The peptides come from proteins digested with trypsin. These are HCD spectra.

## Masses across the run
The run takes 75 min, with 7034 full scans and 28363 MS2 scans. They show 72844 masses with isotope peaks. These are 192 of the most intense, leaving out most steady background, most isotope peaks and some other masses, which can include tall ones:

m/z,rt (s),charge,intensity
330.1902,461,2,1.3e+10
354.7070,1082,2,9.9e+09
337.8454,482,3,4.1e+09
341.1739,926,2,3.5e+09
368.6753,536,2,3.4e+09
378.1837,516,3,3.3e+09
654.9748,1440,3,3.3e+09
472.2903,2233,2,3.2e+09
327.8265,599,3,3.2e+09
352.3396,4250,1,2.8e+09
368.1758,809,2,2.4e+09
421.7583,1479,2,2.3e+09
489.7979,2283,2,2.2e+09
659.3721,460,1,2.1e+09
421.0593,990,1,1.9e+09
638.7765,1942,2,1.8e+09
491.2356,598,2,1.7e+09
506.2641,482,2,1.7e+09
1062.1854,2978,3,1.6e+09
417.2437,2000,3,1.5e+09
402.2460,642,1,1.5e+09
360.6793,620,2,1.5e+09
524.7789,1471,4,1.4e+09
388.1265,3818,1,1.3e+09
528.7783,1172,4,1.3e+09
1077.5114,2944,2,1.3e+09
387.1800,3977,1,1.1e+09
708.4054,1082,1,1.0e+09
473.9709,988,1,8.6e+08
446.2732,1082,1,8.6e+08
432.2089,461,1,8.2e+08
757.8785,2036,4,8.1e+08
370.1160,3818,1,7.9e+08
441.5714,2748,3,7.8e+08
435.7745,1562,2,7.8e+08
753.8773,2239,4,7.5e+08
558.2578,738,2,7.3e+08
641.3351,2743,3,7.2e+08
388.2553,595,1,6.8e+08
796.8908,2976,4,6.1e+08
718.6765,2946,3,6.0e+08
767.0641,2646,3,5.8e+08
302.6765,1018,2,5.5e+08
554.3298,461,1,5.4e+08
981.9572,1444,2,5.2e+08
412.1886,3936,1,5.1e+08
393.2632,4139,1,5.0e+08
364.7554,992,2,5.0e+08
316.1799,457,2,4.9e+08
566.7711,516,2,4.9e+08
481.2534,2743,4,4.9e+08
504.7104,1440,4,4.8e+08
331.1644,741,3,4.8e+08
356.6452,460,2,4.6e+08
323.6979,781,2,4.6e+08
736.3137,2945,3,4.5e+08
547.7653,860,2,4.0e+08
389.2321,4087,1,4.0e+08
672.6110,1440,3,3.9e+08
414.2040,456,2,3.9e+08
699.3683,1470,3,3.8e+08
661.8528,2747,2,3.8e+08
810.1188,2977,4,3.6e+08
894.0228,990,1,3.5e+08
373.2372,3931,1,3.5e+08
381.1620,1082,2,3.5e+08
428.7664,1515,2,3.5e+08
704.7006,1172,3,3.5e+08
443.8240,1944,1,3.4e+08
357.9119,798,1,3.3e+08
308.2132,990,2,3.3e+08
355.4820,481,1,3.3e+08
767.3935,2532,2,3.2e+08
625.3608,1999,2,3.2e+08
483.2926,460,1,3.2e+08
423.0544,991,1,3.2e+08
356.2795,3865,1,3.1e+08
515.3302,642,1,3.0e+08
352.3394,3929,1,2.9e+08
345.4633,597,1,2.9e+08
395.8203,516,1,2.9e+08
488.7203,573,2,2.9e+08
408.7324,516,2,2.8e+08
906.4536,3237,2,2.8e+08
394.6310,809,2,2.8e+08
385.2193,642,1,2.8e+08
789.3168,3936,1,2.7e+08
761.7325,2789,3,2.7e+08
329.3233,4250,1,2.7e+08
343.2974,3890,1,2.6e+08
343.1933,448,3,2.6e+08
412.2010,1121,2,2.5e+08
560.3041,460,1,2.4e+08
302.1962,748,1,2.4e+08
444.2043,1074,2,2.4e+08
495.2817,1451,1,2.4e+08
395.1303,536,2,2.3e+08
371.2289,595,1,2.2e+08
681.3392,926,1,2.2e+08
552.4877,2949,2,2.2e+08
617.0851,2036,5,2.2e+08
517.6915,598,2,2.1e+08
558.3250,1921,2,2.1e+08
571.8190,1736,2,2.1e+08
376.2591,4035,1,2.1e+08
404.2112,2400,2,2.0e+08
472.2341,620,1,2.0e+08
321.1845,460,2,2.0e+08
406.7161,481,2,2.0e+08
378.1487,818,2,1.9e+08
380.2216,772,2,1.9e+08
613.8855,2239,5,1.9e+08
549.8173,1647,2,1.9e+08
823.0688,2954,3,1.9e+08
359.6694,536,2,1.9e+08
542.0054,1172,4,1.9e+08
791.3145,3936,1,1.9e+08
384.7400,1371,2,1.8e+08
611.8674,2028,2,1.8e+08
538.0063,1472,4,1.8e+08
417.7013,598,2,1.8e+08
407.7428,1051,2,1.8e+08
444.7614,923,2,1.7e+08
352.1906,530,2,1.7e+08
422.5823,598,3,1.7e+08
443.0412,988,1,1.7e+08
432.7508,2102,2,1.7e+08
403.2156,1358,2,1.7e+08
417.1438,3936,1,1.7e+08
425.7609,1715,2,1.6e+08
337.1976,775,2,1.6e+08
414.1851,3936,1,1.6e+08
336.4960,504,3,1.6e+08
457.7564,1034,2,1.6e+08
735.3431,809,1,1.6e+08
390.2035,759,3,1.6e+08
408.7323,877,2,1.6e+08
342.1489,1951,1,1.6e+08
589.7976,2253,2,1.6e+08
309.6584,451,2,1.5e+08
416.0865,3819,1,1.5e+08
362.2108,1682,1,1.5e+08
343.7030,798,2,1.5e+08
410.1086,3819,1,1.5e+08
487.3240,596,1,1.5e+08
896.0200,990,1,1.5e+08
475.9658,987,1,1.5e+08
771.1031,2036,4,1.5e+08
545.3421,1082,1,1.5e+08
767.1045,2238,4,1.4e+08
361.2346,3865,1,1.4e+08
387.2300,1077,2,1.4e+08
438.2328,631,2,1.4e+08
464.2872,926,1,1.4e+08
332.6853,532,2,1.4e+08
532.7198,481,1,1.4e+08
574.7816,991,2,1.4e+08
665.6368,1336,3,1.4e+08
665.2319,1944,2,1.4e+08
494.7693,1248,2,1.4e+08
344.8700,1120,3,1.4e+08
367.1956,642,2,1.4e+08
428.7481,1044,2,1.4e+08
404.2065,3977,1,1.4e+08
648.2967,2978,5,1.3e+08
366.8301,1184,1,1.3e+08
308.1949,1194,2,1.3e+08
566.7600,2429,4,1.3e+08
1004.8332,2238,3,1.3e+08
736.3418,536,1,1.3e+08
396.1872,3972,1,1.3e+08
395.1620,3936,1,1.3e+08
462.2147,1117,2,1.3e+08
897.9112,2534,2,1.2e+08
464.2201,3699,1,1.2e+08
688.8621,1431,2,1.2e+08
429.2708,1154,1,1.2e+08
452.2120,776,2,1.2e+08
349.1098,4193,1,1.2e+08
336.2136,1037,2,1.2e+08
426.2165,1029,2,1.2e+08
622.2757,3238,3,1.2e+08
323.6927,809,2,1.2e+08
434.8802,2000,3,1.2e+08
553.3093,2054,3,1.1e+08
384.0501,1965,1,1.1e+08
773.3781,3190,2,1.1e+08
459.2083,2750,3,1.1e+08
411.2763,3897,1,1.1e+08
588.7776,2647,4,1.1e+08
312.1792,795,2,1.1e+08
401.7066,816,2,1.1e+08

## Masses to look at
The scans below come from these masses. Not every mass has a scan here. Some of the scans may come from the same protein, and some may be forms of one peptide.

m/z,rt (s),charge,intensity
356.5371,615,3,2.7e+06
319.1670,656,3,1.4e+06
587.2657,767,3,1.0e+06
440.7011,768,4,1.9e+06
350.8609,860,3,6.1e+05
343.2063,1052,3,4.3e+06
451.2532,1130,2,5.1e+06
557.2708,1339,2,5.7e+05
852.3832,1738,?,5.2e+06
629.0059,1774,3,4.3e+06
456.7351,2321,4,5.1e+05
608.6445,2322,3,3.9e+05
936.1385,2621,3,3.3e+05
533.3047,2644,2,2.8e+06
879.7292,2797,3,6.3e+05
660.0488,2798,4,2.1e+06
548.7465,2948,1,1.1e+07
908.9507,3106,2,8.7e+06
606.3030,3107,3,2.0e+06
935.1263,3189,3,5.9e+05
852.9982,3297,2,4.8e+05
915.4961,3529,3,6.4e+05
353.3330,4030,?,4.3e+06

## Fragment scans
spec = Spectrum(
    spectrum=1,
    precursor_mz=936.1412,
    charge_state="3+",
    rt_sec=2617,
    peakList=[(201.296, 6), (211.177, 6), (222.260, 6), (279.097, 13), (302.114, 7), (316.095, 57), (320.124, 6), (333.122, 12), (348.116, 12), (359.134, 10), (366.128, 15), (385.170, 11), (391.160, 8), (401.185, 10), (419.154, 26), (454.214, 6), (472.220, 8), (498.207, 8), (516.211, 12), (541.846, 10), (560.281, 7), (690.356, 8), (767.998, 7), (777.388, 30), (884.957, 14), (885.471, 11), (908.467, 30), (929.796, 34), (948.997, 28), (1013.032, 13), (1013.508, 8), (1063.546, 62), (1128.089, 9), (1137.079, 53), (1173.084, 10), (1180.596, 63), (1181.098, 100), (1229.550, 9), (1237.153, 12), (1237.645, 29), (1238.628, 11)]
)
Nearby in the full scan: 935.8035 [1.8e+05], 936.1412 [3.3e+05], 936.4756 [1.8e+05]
Identified fragments: 541.846: y9 2+, 884.957: y15 2+, 948.997: y16 2+ +Q, 1013.032: y17 2+ +Q, 1063.546: y18 2+ +T, 1137.079: y19 2+ +F, 1180.596: y20 2+ +S, 1237.153: y21 2+ +I, 333.122: b3 +QGM[+15.9949], 1128.089: y19-H2O 2+, 316.095: b3-NH3, 516.211: b5-NH3, 929.796: p-H2O 3+, 1181.098: y20 2+ 13C, 1237.645: y21 2+ 13C
Best match: QGM[+15.9949]ISFTQQNEQEADRIGIQVLQR picked at isotope +1 (highly likely)

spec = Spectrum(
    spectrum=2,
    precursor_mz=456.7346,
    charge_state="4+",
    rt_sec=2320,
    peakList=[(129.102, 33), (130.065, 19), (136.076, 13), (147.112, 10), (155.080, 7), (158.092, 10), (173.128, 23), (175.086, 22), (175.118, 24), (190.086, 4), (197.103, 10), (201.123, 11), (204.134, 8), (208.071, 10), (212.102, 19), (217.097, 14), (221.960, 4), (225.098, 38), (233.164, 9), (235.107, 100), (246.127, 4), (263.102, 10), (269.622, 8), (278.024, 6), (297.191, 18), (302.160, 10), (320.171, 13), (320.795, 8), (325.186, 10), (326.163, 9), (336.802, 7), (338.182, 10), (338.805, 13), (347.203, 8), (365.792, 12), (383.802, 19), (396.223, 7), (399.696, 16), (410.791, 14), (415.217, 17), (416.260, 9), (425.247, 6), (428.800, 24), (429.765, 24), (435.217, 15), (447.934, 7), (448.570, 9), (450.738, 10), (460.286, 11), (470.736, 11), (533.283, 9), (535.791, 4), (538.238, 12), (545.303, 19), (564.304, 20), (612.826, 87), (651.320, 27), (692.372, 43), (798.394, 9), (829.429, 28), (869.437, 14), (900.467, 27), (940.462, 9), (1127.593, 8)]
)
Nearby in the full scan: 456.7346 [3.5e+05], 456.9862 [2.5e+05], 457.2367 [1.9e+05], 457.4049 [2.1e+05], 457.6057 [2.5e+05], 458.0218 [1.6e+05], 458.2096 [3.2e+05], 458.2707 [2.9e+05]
Identified fragments: 175.118: y1 +R, 416.260: y3 +QL, 545.303: y4 +E, 692.372: y5 +F, 829.429: y6 +H, 415.217: y6 2+, 900.467: y7 +A, 450.738: y7 2+, 535.791: y9 2+ +GI, 1127.593: y10 +G, 564.304: y10 2+, 612.826: y11 2+ +P, 263.102: b2 +DF, 158.092: y1-NH3, 235.107: a2, 155.080: internal PG, 173.128: internal LS-CO, 197.103: internal SH-CO, 201.123: internal LS, 212.102: internal PGG, 225.098: internal SH, 320.171: internal LSH-H2O, 325.186: internal PGGI, 338.182: internal LSH, 396.223: internal PGGIA, 533.283: internal PGGIAH
Best match: DFLSHPGGIAHFEQLR (almost certain)

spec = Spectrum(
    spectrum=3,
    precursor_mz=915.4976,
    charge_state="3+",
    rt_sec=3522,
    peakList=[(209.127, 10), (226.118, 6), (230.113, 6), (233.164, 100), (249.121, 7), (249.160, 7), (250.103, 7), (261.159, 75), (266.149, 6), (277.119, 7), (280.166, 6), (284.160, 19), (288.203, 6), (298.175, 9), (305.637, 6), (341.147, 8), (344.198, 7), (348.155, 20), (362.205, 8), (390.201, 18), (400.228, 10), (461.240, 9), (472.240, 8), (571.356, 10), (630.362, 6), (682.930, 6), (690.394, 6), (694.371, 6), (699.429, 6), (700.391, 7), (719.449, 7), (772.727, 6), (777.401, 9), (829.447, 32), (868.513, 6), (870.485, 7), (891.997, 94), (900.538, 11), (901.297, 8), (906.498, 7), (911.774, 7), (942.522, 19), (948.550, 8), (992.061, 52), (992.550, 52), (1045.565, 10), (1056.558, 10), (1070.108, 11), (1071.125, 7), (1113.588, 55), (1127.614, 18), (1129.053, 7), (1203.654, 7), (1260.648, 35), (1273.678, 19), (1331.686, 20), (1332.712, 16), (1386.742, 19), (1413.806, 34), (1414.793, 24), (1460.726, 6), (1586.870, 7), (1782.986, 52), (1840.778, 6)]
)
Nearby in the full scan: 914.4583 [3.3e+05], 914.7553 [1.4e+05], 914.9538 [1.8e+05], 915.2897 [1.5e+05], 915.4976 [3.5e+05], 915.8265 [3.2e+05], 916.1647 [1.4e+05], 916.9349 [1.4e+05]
Identified fragments: 1045.565: y9, 1273.678: y11 +EV, 1386.742: y12 +I, 1586.870: y14 +TV, 1782.986: y16 +PV, 891.997: y16 2+, 948.550: y17 2+ +I, 992.061: y18 2+ +S, 1070.108: y20 2+ +GV, 1127.614: y21 2+ +D, 261.159: b2 +IF, 362.205: b3 +T, 344.198: b3-H2O, 233.164: a2, 230.113: internal TQ, 249.121: internal FT, 280.166: internal SIP-H2O, 298.175: internal SIP
Best match: IFTEDGVSIPVTVIEVEAN[+0.9840]RVTQVK (about even); alternatively IFTEDGVSIPVTVIEVEANRVTQ[+0.9840]VK (less likely)
Localization is not certain.

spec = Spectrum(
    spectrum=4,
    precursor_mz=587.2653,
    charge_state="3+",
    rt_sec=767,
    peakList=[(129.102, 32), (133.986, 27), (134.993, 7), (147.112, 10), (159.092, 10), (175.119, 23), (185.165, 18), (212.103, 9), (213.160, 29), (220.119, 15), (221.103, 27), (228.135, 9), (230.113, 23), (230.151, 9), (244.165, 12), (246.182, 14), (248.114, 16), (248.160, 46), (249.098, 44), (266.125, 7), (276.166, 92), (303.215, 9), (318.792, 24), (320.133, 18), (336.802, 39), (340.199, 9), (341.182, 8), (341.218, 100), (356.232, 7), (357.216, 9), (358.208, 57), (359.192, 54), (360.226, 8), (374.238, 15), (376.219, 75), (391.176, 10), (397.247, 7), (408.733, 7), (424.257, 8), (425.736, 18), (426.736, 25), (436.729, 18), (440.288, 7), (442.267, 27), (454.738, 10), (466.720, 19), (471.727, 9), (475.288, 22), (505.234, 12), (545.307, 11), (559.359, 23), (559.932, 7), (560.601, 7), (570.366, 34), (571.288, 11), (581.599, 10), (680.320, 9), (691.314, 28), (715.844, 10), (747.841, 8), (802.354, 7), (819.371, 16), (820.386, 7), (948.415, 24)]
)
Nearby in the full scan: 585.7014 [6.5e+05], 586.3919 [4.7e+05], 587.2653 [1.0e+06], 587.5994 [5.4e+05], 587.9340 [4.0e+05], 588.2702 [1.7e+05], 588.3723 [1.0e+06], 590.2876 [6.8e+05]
Identified fragments: 175.119: y1 +R, 276.166: y2 +T, 505.234: y4 +ND, 691.314: y5 +W, 819.371: y6 +Q, 948.415: y7 +E, 747.841: y12 2+, 266.125: b2 +QH, 802.354: y6-NH3, 248.114: b2-H2O, 249.098: b2-NH3, 320.133: b3-NH3, 391.176: b4-NH3, 159.092: imm(W)
Best match: QHAAM[+15.9949]EKEQWNDTR (almost certain)

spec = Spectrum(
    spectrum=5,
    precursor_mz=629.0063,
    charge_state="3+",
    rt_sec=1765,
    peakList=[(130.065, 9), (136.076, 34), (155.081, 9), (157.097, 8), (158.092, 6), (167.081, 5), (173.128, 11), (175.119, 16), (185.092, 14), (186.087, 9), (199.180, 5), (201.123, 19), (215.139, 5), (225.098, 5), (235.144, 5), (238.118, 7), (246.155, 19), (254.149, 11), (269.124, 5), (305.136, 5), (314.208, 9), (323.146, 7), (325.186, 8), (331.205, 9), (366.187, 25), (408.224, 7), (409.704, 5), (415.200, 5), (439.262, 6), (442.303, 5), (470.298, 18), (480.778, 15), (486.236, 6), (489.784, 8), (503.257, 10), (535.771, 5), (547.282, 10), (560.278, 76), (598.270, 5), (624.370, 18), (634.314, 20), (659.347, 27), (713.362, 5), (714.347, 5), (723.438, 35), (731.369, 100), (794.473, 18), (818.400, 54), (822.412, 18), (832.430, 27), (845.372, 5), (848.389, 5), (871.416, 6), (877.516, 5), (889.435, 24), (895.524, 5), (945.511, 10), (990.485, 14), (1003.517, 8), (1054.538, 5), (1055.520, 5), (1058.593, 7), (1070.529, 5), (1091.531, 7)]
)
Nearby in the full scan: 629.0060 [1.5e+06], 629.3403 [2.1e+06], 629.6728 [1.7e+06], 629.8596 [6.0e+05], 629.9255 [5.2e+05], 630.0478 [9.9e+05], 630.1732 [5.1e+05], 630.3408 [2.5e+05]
Identified fragments: -
Best match: none found

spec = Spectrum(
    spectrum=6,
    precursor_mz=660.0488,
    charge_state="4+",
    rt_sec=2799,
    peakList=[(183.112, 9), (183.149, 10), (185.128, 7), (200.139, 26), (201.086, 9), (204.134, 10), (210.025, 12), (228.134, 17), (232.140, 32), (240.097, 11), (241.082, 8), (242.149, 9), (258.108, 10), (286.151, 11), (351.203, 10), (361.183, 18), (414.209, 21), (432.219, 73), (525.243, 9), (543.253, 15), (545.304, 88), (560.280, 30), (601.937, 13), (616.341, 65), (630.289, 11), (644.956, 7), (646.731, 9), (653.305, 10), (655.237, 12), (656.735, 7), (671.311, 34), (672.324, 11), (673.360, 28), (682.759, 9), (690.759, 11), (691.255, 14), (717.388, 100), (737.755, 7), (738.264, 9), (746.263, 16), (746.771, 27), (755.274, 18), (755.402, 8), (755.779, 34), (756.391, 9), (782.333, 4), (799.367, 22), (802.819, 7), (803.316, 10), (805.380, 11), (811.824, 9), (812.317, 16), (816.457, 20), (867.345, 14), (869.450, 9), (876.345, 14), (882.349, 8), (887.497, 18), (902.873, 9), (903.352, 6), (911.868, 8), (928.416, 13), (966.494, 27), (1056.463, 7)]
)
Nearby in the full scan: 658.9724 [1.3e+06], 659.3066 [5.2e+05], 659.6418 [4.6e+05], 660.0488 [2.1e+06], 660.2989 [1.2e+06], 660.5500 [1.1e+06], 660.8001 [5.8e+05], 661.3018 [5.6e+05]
Identified fragments: 232.140: y2 +GR, 361.183: y3 +E, 432.219: y4 +A, 545.304: y5 +I, 616.341: y6 +A, 717.388: y7 +T, 816.457: y8 +V, 887.497: y9 +A, 286.151: b2 +ER, 414.209: b3 +Q, 543.253: b4 +E, 671.311: b5 +Q, 799.367: b6 +Q, 928.416: b7 +E, 1056.463: b8 +Q, 655.237: b10 2+ +E[+52.9115]A, 690.759: b11 2+ +A, 755.274: b12 2+ +E, 811.824: b13 2+ +L, 525.243: b4-H2O, 653.305: b5-H2O, 746.263: b12-H2O 2+, 802.819: b13-H2O 2+, 185.128: internal AI, 201.086: internal AE, 240.097: internal QE-H2O, 242.149: internal LQ, 258.108: internal QE, 691.255: b11 2+ 13C, 746.771: b12-H2O 2+ 13C, 803.316: b13-H2O 2+ 13C
Best match: ERQEQQEQEAAELQAVTAIAEGR plus an iron(III) ion in place of three protons (+52.911 Da), site not determined (highly likely)

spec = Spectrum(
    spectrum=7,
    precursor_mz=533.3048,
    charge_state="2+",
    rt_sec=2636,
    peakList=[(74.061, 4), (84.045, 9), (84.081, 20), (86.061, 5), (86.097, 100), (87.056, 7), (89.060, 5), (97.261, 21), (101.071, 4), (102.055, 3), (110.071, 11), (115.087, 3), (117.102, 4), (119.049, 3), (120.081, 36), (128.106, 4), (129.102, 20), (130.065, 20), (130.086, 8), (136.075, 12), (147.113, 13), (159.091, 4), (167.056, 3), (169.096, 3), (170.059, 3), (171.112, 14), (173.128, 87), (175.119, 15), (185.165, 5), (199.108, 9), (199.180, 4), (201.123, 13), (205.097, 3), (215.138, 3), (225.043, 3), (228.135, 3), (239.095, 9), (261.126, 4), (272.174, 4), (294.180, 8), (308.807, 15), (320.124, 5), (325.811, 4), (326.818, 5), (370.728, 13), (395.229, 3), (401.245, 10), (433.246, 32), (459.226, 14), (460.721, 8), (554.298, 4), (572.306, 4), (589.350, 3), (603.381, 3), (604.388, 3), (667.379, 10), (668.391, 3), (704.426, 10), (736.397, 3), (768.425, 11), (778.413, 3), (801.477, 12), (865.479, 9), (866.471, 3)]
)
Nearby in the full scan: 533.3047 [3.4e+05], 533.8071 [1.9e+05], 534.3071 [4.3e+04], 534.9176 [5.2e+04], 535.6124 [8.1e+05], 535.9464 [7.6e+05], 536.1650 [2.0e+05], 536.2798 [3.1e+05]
Identified fragments: 147.113: y1 +K, 294.180: y2 +F, 554.298: y4 +M[+15.9949]I, 667.379: y5 +I, 768.425: y6 +T, 865.479: y7 +P, 433.246: y7 2+, 201.123: b2 +SI, 129.102: y1-H2O, 130.086: y1-NH3, 603.381: y5-CH4SO, 704.426: y6-CH4SO, 401.245: y7-CH4SO 2+, 173.128: a2, 171.112: internal PT-CO, 199.108: internal PT, 215.138: internal TI, 261.126: internal IM[+15.9949], 459.226: internal PTIM[+15.9949], 572.306: internal PTIM[+15.9949]I, 74.061: imm(T), 84.081: imm(K-NH3), 86.097: imm(L/I), 120.081: imm(F)
Best match: SIPTIM[+15.9949]IFK (almost certain)

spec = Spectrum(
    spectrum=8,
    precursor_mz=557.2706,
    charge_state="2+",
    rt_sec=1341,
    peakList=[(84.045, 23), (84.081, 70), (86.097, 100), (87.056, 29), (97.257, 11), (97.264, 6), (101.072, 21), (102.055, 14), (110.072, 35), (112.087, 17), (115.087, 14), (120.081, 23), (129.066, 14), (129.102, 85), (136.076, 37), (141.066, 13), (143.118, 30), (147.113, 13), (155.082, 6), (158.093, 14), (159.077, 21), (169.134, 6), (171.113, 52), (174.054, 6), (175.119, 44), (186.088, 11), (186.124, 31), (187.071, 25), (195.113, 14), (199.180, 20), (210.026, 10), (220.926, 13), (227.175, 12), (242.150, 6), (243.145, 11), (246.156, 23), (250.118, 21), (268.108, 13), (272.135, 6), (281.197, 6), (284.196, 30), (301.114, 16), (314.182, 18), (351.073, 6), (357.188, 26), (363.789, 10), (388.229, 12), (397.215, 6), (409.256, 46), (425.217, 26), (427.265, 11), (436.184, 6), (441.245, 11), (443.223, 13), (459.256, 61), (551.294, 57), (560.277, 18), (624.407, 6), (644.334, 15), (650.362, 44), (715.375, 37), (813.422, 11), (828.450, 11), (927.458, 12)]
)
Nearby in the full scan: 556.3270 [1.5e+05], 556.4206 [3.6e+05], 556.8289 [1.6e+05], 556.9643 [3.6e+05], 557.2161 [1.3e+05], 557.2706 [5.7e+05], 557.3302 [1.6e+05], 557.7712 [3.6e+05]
Identified fragments: 175.119: y1 +R, 388.229: y3 +VN, 551.294: y4 +Y, 650.362: y5 +V, 813.422: y6 +Y, 187.071: b2 +GE, 301.114: b3 +N, 158.093: y1-NH3, 272.135: y2-NH3, 159.077: a2, 84.045: imm(E-H2O), 87.056: imm(N), 102.055: imm(E), 112.087: imm(R-NH3), 136.076: imm(Y)
Best match: GENYVYVNR (almost certain)

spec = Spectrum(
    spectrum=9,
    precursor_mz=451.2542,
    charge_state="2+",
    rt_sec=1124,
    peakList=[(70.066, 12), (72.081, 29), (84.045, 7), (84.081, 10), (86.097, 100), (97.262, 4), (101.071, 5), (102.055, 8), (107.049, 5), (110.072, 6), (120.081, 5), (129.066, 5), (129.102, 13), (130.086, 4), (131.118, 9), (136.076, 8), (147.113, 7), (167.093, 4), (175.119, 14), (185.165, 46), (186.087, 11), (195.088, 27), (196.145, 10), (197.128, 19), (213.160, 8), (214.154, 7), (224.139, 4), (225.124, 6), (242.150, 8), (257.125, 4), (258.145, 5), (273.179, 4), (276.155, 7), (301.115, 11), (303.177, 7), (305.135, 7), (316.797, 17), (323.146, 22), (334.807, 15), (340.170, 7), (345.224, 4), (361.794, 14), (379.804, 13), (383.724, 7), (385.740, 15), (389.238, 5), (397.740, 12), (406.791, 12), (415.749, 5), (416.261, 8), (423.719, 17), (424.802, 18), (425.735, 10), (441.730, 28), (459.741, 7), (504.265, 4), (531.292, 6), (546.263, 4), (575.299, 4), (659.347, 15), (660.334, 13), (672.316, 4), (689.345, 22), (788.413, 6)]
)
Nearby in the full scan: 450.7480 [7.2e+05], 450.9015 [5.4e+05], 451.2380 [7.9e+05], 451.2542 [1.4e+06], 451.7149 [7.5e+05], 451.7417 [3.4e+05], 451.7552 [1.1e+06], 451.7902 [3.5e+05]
Identified fragments: 147.113: y1 +K, 276.155: y2 +E, 389.238: y3 +L, 504.265: y4 +D, 575.299: y5 +A, 689.345: y6 +N, 788.413: y7 +V, 213.160: b2 +LV, 129.102: y1-H2O, 130.086: y1-NH3, 258.145: y2-H2O, 672.316: y6-NH3, 185.165: a2, 301.115: internal NAD, 72.081: imm(V), 84.045: imm(E-H2O), 84.081: imm(K-NH3), 86.097: imm(L/I), 102.055: imm(E)
Best match: LVNADLEK (almost certain)

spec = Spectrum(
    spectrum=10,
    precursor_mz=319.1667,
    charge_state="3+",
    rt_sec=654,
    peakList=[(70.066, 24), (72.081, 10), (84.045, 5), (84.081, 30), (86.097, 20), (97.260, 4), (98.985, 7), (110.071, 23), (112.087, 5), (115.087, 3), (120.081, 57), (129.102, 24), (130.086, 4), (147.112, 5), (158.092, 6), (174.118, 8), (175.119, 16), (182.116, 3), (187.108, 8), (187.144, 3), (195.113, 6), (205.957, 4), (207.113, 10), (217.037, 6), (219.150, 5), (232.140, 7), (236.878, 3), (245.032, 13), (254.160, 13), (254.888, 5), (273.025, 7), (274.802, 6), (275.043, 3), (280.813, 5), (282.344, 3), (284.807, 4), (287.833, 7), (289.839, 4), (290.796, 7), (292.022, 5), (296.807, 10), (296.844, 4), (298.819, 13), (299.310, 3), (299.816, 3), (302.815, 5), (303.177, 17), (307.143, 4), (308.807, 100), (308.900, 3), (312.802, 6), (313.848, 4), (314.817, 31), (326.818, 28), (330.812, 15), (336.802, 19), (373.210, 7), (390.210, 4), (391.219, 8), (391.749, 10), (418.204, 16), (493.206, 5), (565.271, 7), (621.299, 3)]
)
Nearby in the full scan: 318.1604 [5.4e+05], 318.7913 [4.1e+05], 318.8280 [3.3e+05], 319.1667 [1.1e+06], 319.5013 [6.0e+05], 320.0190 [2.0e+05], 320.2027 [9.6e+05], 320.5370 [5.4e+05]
Identified fragments: 175.119: y1 +R, 232.140: y2 +G, 303.177: y3 +A, 418.204: y4 +D, 565.271: y5 +F, 254.160: b2 +RP, 391.219: b3 +H, 158.092: y1-NH3, 373.210: b3-H2O, 187.108: b3-H2O 2+, 70.066: imm(P), 110.071: imm(H), 112.087: imm(R-NH3), 120.081: imm(F)
Best match: RPHFDAGR (almost certain)

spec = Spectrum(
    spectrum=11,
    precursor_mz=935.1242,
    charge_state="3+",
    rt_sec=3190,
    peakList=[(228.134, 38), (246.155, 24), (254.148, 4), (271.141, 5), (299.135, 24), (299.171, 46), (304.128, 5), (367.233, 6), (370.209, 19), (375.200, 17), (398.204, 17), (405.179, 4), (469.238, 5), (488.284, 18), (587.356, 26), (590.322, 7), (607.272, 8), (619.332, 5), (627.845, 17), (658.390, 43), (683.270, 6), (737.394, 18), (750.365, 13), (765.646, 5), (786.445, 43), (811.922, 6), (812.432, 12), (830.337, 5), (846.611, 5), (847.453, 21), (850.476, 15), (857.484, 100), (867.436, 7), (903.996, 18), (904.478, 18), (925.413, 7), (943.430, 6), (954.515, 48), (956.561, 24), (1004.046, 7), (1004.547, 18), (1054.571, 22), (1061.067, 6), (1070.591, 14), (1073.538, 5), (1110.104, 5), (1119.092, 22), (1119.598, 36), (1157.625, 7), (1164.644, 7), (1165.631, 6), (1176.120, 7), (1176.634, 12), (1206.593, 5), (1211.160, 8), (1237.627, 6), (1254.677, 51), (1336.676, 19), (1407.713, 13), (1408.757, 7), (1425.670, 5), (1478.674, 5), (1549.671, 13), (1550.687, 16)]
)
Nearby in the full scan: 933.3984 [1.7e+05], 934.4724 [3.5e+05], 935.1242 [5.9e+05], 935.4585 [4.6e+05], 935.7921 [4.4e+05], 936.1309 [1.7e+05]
Identified fragments: 246.155: y2 +AR, 375.200: y3 +E, 488.284: y4 +I, 587.356: y5 +V, 658.390: y6 +A, 786.445: y7 +Q, 857.484: y8 +A, 956.561: y9 +V, 1070.591: y10 +N, 1157.625: y11 +S, 1254.677: y12 +P, 627.845: y12 2+, 1061.067: y19 2+, 683.270: b6, 830.337: b7 +F, 943.430: b8 +L, 1478.674: b12, 1549.671: b13 +A, 619.332: y12-NH3 2+, 304.128: b3-H2O, 405.179: b4-H2O, 925.413: b8-H2O, 1206.593: b22-NH3 2+, 271.141: internal AQA, 299.135: internal PSN, 299.171: internal VAQ, 370.209: internal VAQA, 398.204: internal PSNV, 469.238: internal PSNVA, 1550.687: b13 13C
Best match: ASYTMEFLKYD[+14.0157]DAPSNVAQAVIEAR (less likely); alternatively ASYTMEFLKYDD[+14.0157]APSNVAQAVIEAR (less likely); alternatively ASYTMEFLK[+14.0157]YDDAPSNVAQAVIEAR (less likely)
Localization is not certain.

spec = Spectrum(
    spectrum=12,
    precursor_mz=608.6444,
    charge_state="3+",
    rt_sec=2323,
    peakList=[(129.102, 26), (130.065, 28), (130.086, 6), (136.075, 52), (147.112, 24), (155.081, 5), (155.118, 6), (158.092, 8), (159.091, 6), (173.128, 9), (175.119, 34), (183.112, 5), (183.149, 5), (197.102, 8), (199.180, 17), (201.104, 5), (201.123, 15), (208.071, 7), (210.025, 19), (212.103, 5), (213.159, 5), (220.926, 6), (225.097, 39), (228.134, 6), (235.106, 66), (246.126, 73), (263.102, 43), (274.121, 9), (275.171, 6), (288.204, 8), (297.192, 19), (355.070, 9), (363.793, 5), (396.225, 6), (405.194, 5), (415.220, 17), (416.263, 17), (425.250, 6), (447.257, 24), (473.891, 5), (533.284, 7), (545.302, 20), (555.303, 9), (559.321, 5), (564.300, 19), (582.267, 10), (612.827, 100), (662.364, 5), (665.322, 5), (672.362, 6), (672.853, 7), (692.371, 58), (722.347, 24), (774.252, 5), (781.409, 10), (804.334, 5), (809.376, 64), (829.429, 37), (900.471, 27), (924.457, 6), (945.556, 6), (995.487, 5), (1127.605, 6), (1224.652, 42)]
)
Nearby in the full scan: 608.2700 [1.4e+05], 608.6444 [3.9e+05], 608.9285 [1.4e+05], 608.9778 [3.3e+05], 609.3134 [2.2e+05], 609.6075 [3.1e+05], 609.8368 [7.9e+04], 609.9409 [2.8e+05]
The same neutral mass as scan 2, in a different charge state and at about the same time. Recurring here: that scan's y4, y5, y6, y6 2+, y7, y10, y10 2+ and y11 2+.
Identified fragments: 175.119: y1 +R, 288.204: y2 +L, 416.263: y3 +Q, 545.302: y4 +E, 692.371: y5 +F, 829.429: y6 +H, 415.220: y6 2+, 900.471: y7 +A, 1127.605: y10 +GGI, 564.300: y10 2+, 1224.652: y11 +P, 612.827: y11 2+, 781.409: y14 2+ +LSH, 263.102: b2 +DF, 924.457: b9, 995.487: b10 +A, 158.092: y1-NH3, 555.303: y10-H2O 2+, 672.853: y12-NH3 2+, 582.267: b5-H2O, 235.106: a2, 155.081: internal PG, 173.128: internal LS-CO, 183.112: internal LS-H2O, 197.102: internal SH-CO, 201.123: internal LS, 212.103: internal PGG, 225.097: internal SH, 228.134: internal GGI, 396.225: internal PGGIA, 533.284: internal PGGIAH
Best match: DFLSHPGGIAHFEQLR (almost certain)

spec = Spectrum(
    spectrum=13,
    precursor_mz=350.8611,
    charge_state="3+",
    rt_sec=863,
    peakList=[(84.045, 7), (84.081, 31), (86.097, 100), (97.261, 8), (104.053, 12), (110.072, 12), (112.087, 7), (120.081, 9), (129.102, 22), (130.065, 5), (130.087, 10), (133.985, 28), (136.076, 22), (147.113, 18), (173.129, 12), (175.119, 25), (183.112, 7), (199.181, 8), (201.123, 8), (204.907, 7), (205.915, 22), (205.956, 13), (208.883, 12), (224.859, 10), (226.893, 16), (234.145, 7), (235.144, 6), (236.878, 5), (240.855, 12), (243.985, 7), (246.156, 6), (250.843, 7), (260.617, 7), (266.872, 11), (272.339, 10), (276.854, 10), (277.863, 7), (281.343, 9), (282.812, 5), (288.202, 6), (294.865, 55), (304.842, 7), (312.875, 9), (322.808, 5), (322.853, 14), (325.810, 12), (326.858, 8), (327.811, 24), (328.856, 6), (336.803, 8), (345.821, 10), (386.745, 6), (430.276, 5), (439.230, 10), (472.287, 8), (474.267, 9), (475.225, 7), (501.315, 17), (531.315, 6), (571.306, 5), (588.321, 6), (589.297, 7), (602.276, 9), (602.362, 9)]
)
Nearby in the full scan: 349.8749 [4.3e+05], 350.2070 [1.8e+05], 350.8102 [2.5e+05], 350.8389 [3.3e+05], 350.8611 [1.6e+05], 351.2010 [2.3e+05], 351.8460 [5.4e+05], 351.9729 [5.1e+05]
Identified fragments: 147.113: y1 +K, 234.145: y2 +S, 260.617: b4 2+, 129.102: y1-H2O, 130.087: y1-NH3, 84.045: a1, 84.081: imm(K-NH3), 86.097: imm(L/I), 110.072: imm(H), 112.087: imm(R-NH3)
Best match: [-17.0265]-QRHDALISK (highly likely)

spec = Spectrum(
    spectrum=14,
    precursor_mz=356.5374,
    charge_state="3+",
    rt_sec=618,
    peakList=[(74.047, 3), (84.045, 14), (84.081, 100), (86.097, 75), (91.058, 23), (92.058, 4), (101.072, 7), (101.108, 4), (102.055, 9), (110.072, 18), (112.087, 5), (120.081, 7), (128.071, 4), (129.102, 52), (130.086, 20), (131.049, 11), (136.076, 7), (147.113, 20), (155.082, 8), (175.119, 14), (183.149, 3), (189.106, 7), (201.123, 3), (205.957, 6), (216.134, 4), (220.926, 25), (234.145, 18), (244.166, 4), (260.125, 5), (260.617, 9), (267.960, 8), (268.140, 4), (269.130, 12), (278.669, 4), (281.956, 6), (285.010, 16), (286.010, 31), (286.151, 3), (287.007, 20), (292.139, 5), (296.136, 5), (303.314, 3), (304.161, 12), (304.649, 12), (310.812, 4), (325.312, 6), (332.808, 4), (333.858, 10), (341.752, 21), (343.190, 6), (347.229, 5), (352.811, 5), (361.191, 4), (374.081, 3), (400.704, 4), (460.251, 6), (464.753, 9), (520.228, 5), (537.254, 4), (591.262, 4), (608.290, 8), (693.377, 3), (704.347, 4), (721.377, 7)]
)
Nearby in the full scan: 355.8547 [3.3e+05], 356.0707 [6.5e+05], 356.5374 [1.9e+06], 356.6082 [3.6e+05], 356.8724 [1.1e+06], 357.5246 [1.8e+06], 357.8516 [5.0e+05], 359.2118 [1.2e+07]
Against scan 13, the neutral mass is about 17.03 Da heavier. Shared peaks include that scan's y1 and y2. Moved by the same mass, divided by the ion's charge: scan 13's b4 2+ to 269.130.
Identified fragments: 147.113: y1 +K, 234.145: y2 +S, 347.229: y3 +I, 537.254: b4, 269.130: b4 2+, 608.290: b5 +A, 304.649: b5 2+, 721.377: b6 +L, 361.191: b6 2+, 129.102: y1-H2O, 130.086: y1-NH3, 216.134: y2-H2O, 268.140: b2-NH3, 520.228: b4-NH3, 260.125: b4-H2O 2+, 260.617: b4-NH3 2+, 591.262: b5-NH3, 296.136: b5-NH3 2+, 704.347: b6-NH3, 101.072: a1, 693.377: a6, 84.045: imm(Q-NH3), 84.081: imm(K-NH3), 86.097: imm(L/I), 101.108: imm(K), 110.072: imm(H), 112.087: imm(R-NH3)
Best match: QRHDALISK (almost certain)

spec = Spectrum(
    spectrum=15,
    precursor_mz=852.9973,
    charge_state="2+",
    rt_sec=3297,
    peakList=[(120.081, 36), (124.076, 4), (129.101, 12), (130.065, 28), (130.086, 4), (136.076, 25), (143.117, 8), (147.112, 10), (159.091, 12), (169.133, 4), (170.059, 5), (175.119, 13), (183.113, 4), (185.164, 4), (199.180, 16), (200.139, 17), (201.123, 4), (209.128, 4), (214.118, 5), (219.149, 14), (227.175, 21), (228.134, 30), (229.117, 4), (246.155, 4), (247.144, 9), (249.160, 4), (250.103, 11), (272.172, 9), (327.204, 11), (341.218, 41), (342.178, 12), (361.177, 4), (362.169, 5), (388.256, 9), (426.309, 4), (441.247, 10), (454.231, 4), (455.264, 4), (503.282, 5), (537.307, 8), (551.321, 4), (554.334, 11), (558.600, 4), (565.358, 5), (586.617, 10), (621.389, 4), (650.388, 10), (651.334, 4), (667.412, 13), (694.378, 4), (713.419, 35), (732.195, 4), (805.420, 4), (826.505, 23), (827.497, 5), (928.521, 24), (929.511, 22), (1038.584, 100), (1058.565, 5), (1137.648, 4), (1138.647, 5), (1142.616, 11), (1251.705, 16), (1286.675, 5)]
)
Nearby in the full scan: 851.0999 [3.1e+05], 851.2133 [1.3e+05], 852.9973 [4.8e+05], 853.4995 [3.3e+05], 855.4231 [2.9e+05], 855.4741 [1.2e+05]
Identified fragments: 147.112: y1 +K, 388.256: y3 +QI, 503.282: y4 +D, 713.419: y6 +PL, 826.505: y7 +L, 1038.584: y9 +PD, 1137.648: y10 +V, 1251.705: y11 +N, 227.175: b2 +IL, 341.218: b3 +N, 667.412: b6 +INV, 129.101: y1-H2O, 130.086: y1-NH3, 551.321: b5-NH3, 650.388: b6-NH3, 199.180: a2, 200.139: internal LN-CO, 201.123: internal DL-CO, 214.118: internal NV, 228.134: internal LN, 229.117: internal DL, 327.204: internal INV, 342.178: internal NIN, 441.247: internal NINV, 454.231: internal PLDQ, 455.264: internal LNIN, 651.334: internal PDLPLD, 1138.647: y10 13C
Best match: ILNINVPDLPLDQIK (almost certain)

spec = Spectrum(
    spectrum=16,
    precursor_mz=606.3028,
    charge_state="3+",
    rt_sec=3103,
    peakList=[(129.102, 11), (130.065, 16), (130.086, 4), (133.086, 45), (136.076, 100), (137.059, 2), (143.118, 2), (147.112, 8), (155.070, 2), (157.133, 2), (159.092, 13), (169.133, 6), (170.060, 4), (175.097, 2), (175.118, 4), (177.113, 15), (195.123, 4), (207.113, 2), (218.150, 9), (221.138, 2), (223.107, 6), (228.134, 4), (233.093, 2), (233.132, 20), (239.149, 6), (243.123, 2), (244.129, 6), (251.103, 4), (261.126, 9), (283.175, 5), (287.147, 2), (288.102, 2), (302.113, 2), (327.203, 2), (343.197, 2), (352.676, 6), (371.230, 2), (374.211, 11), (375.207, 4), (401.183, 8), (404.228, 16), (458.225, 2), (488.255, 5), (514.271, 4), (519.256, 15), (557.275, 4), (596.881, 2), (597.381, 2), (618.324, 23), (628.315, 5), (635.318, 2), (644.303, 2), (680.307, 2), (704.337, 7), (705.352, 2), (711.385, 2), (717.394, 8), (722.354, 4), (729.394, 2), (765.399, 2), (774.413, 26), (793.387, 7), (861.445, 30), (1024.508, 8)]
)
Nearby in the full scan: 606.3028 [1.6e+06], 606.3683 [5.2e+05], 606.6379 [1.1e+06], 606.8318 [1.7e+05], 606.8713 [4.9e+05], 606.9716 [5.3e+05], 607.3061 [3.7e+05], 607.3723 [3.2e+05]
Identified fragments: 147.112: y1 +K, 218.150: y2 +A, 404.228: y3 +W, 519.256: y4 +D, 618.324: y5 +V, 717.394: y6 +V, 774.413: y7 +G, 861.445: y8 +S, 1024.508: y9 +Y, 261.126: b2 +M[+15.9949]I, 374.211: b3 +I, 488.255: b5 +GG, 635.318: b6 +F, 722.354: b7 +S, 793.387: b8 +A, 129.102: y1-H2O, 130.086: y1-NH3, 704.337: b7-H2O, 729.394: b8-CH4SO, 233.132: a2, 765.399: a8, 223.107: internal YS-CO, 228.134: internal IGG, 233.093: internal YS-H2O, 244.129: internal SGV, 251.103: internal YS, 302.113: internal DW, 343.197: internal SGVV, 401.183: internal VDW, 136.076: imm(Y), 159.092: imm(W)
Best match: M[+15.9949]IIGGFSAYSGVVDWAK (almost certain)

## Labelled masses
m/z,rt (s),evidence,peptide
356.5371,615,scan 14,QRHDALISK
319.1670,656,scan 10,RPHFDAGR
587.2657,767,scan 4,QHAAM[+15.9949]EKEQWNDTR
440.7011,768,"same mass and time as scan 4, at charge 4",QHAAM[+15.9949]EKEQWNDTR
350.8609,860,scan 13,[-17.0265]-QRHDALISK
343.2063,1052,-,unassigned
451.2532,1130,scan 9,LVNADLEK
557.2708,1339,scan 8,GENYVYVNR
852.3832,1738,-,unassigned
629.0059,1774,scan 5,unassigned
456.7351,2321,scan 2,DFLSHPGGIAHFEQLR
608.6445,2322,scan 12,DFLSHPGGIAHFEQLR
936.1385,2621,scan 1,QGM[+15.9949]ISFTQQNEQEADRIGIQVLQR picked at isotope +1
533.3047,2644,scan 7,SIPTIM[+15.9949]IFK
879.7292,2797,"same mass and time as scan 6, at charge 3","ERQEQQEQEAAELQAVTAIAEGR, carrying an iron(III) ion in place of three protons (+52.911 Da) at an undetermined site"
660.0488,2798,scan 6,"ERQEQQEQEAAELQAVTAIAEGR, carrying an iron(III) ion in place of three protons (+52.911 Da) at an undetermined site"
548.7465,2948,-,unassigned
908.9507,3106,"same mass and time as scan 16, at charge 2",M[+15.9949]IIGGFSAYSGVVDWAK
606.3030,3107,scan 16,M[+15.9949]IIGGFSAYSGVVDWAK
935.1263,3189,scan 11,ASYTMEFLKYD[+14.0157]DAPSNVAQAVIEAR (site uncertain)
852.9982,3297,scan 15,ILNINVPDLPLDQIK
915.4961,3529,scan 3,IFTEDGVSIPVTVIEVEAN[+0.9840]RVTQVK (only a guess)
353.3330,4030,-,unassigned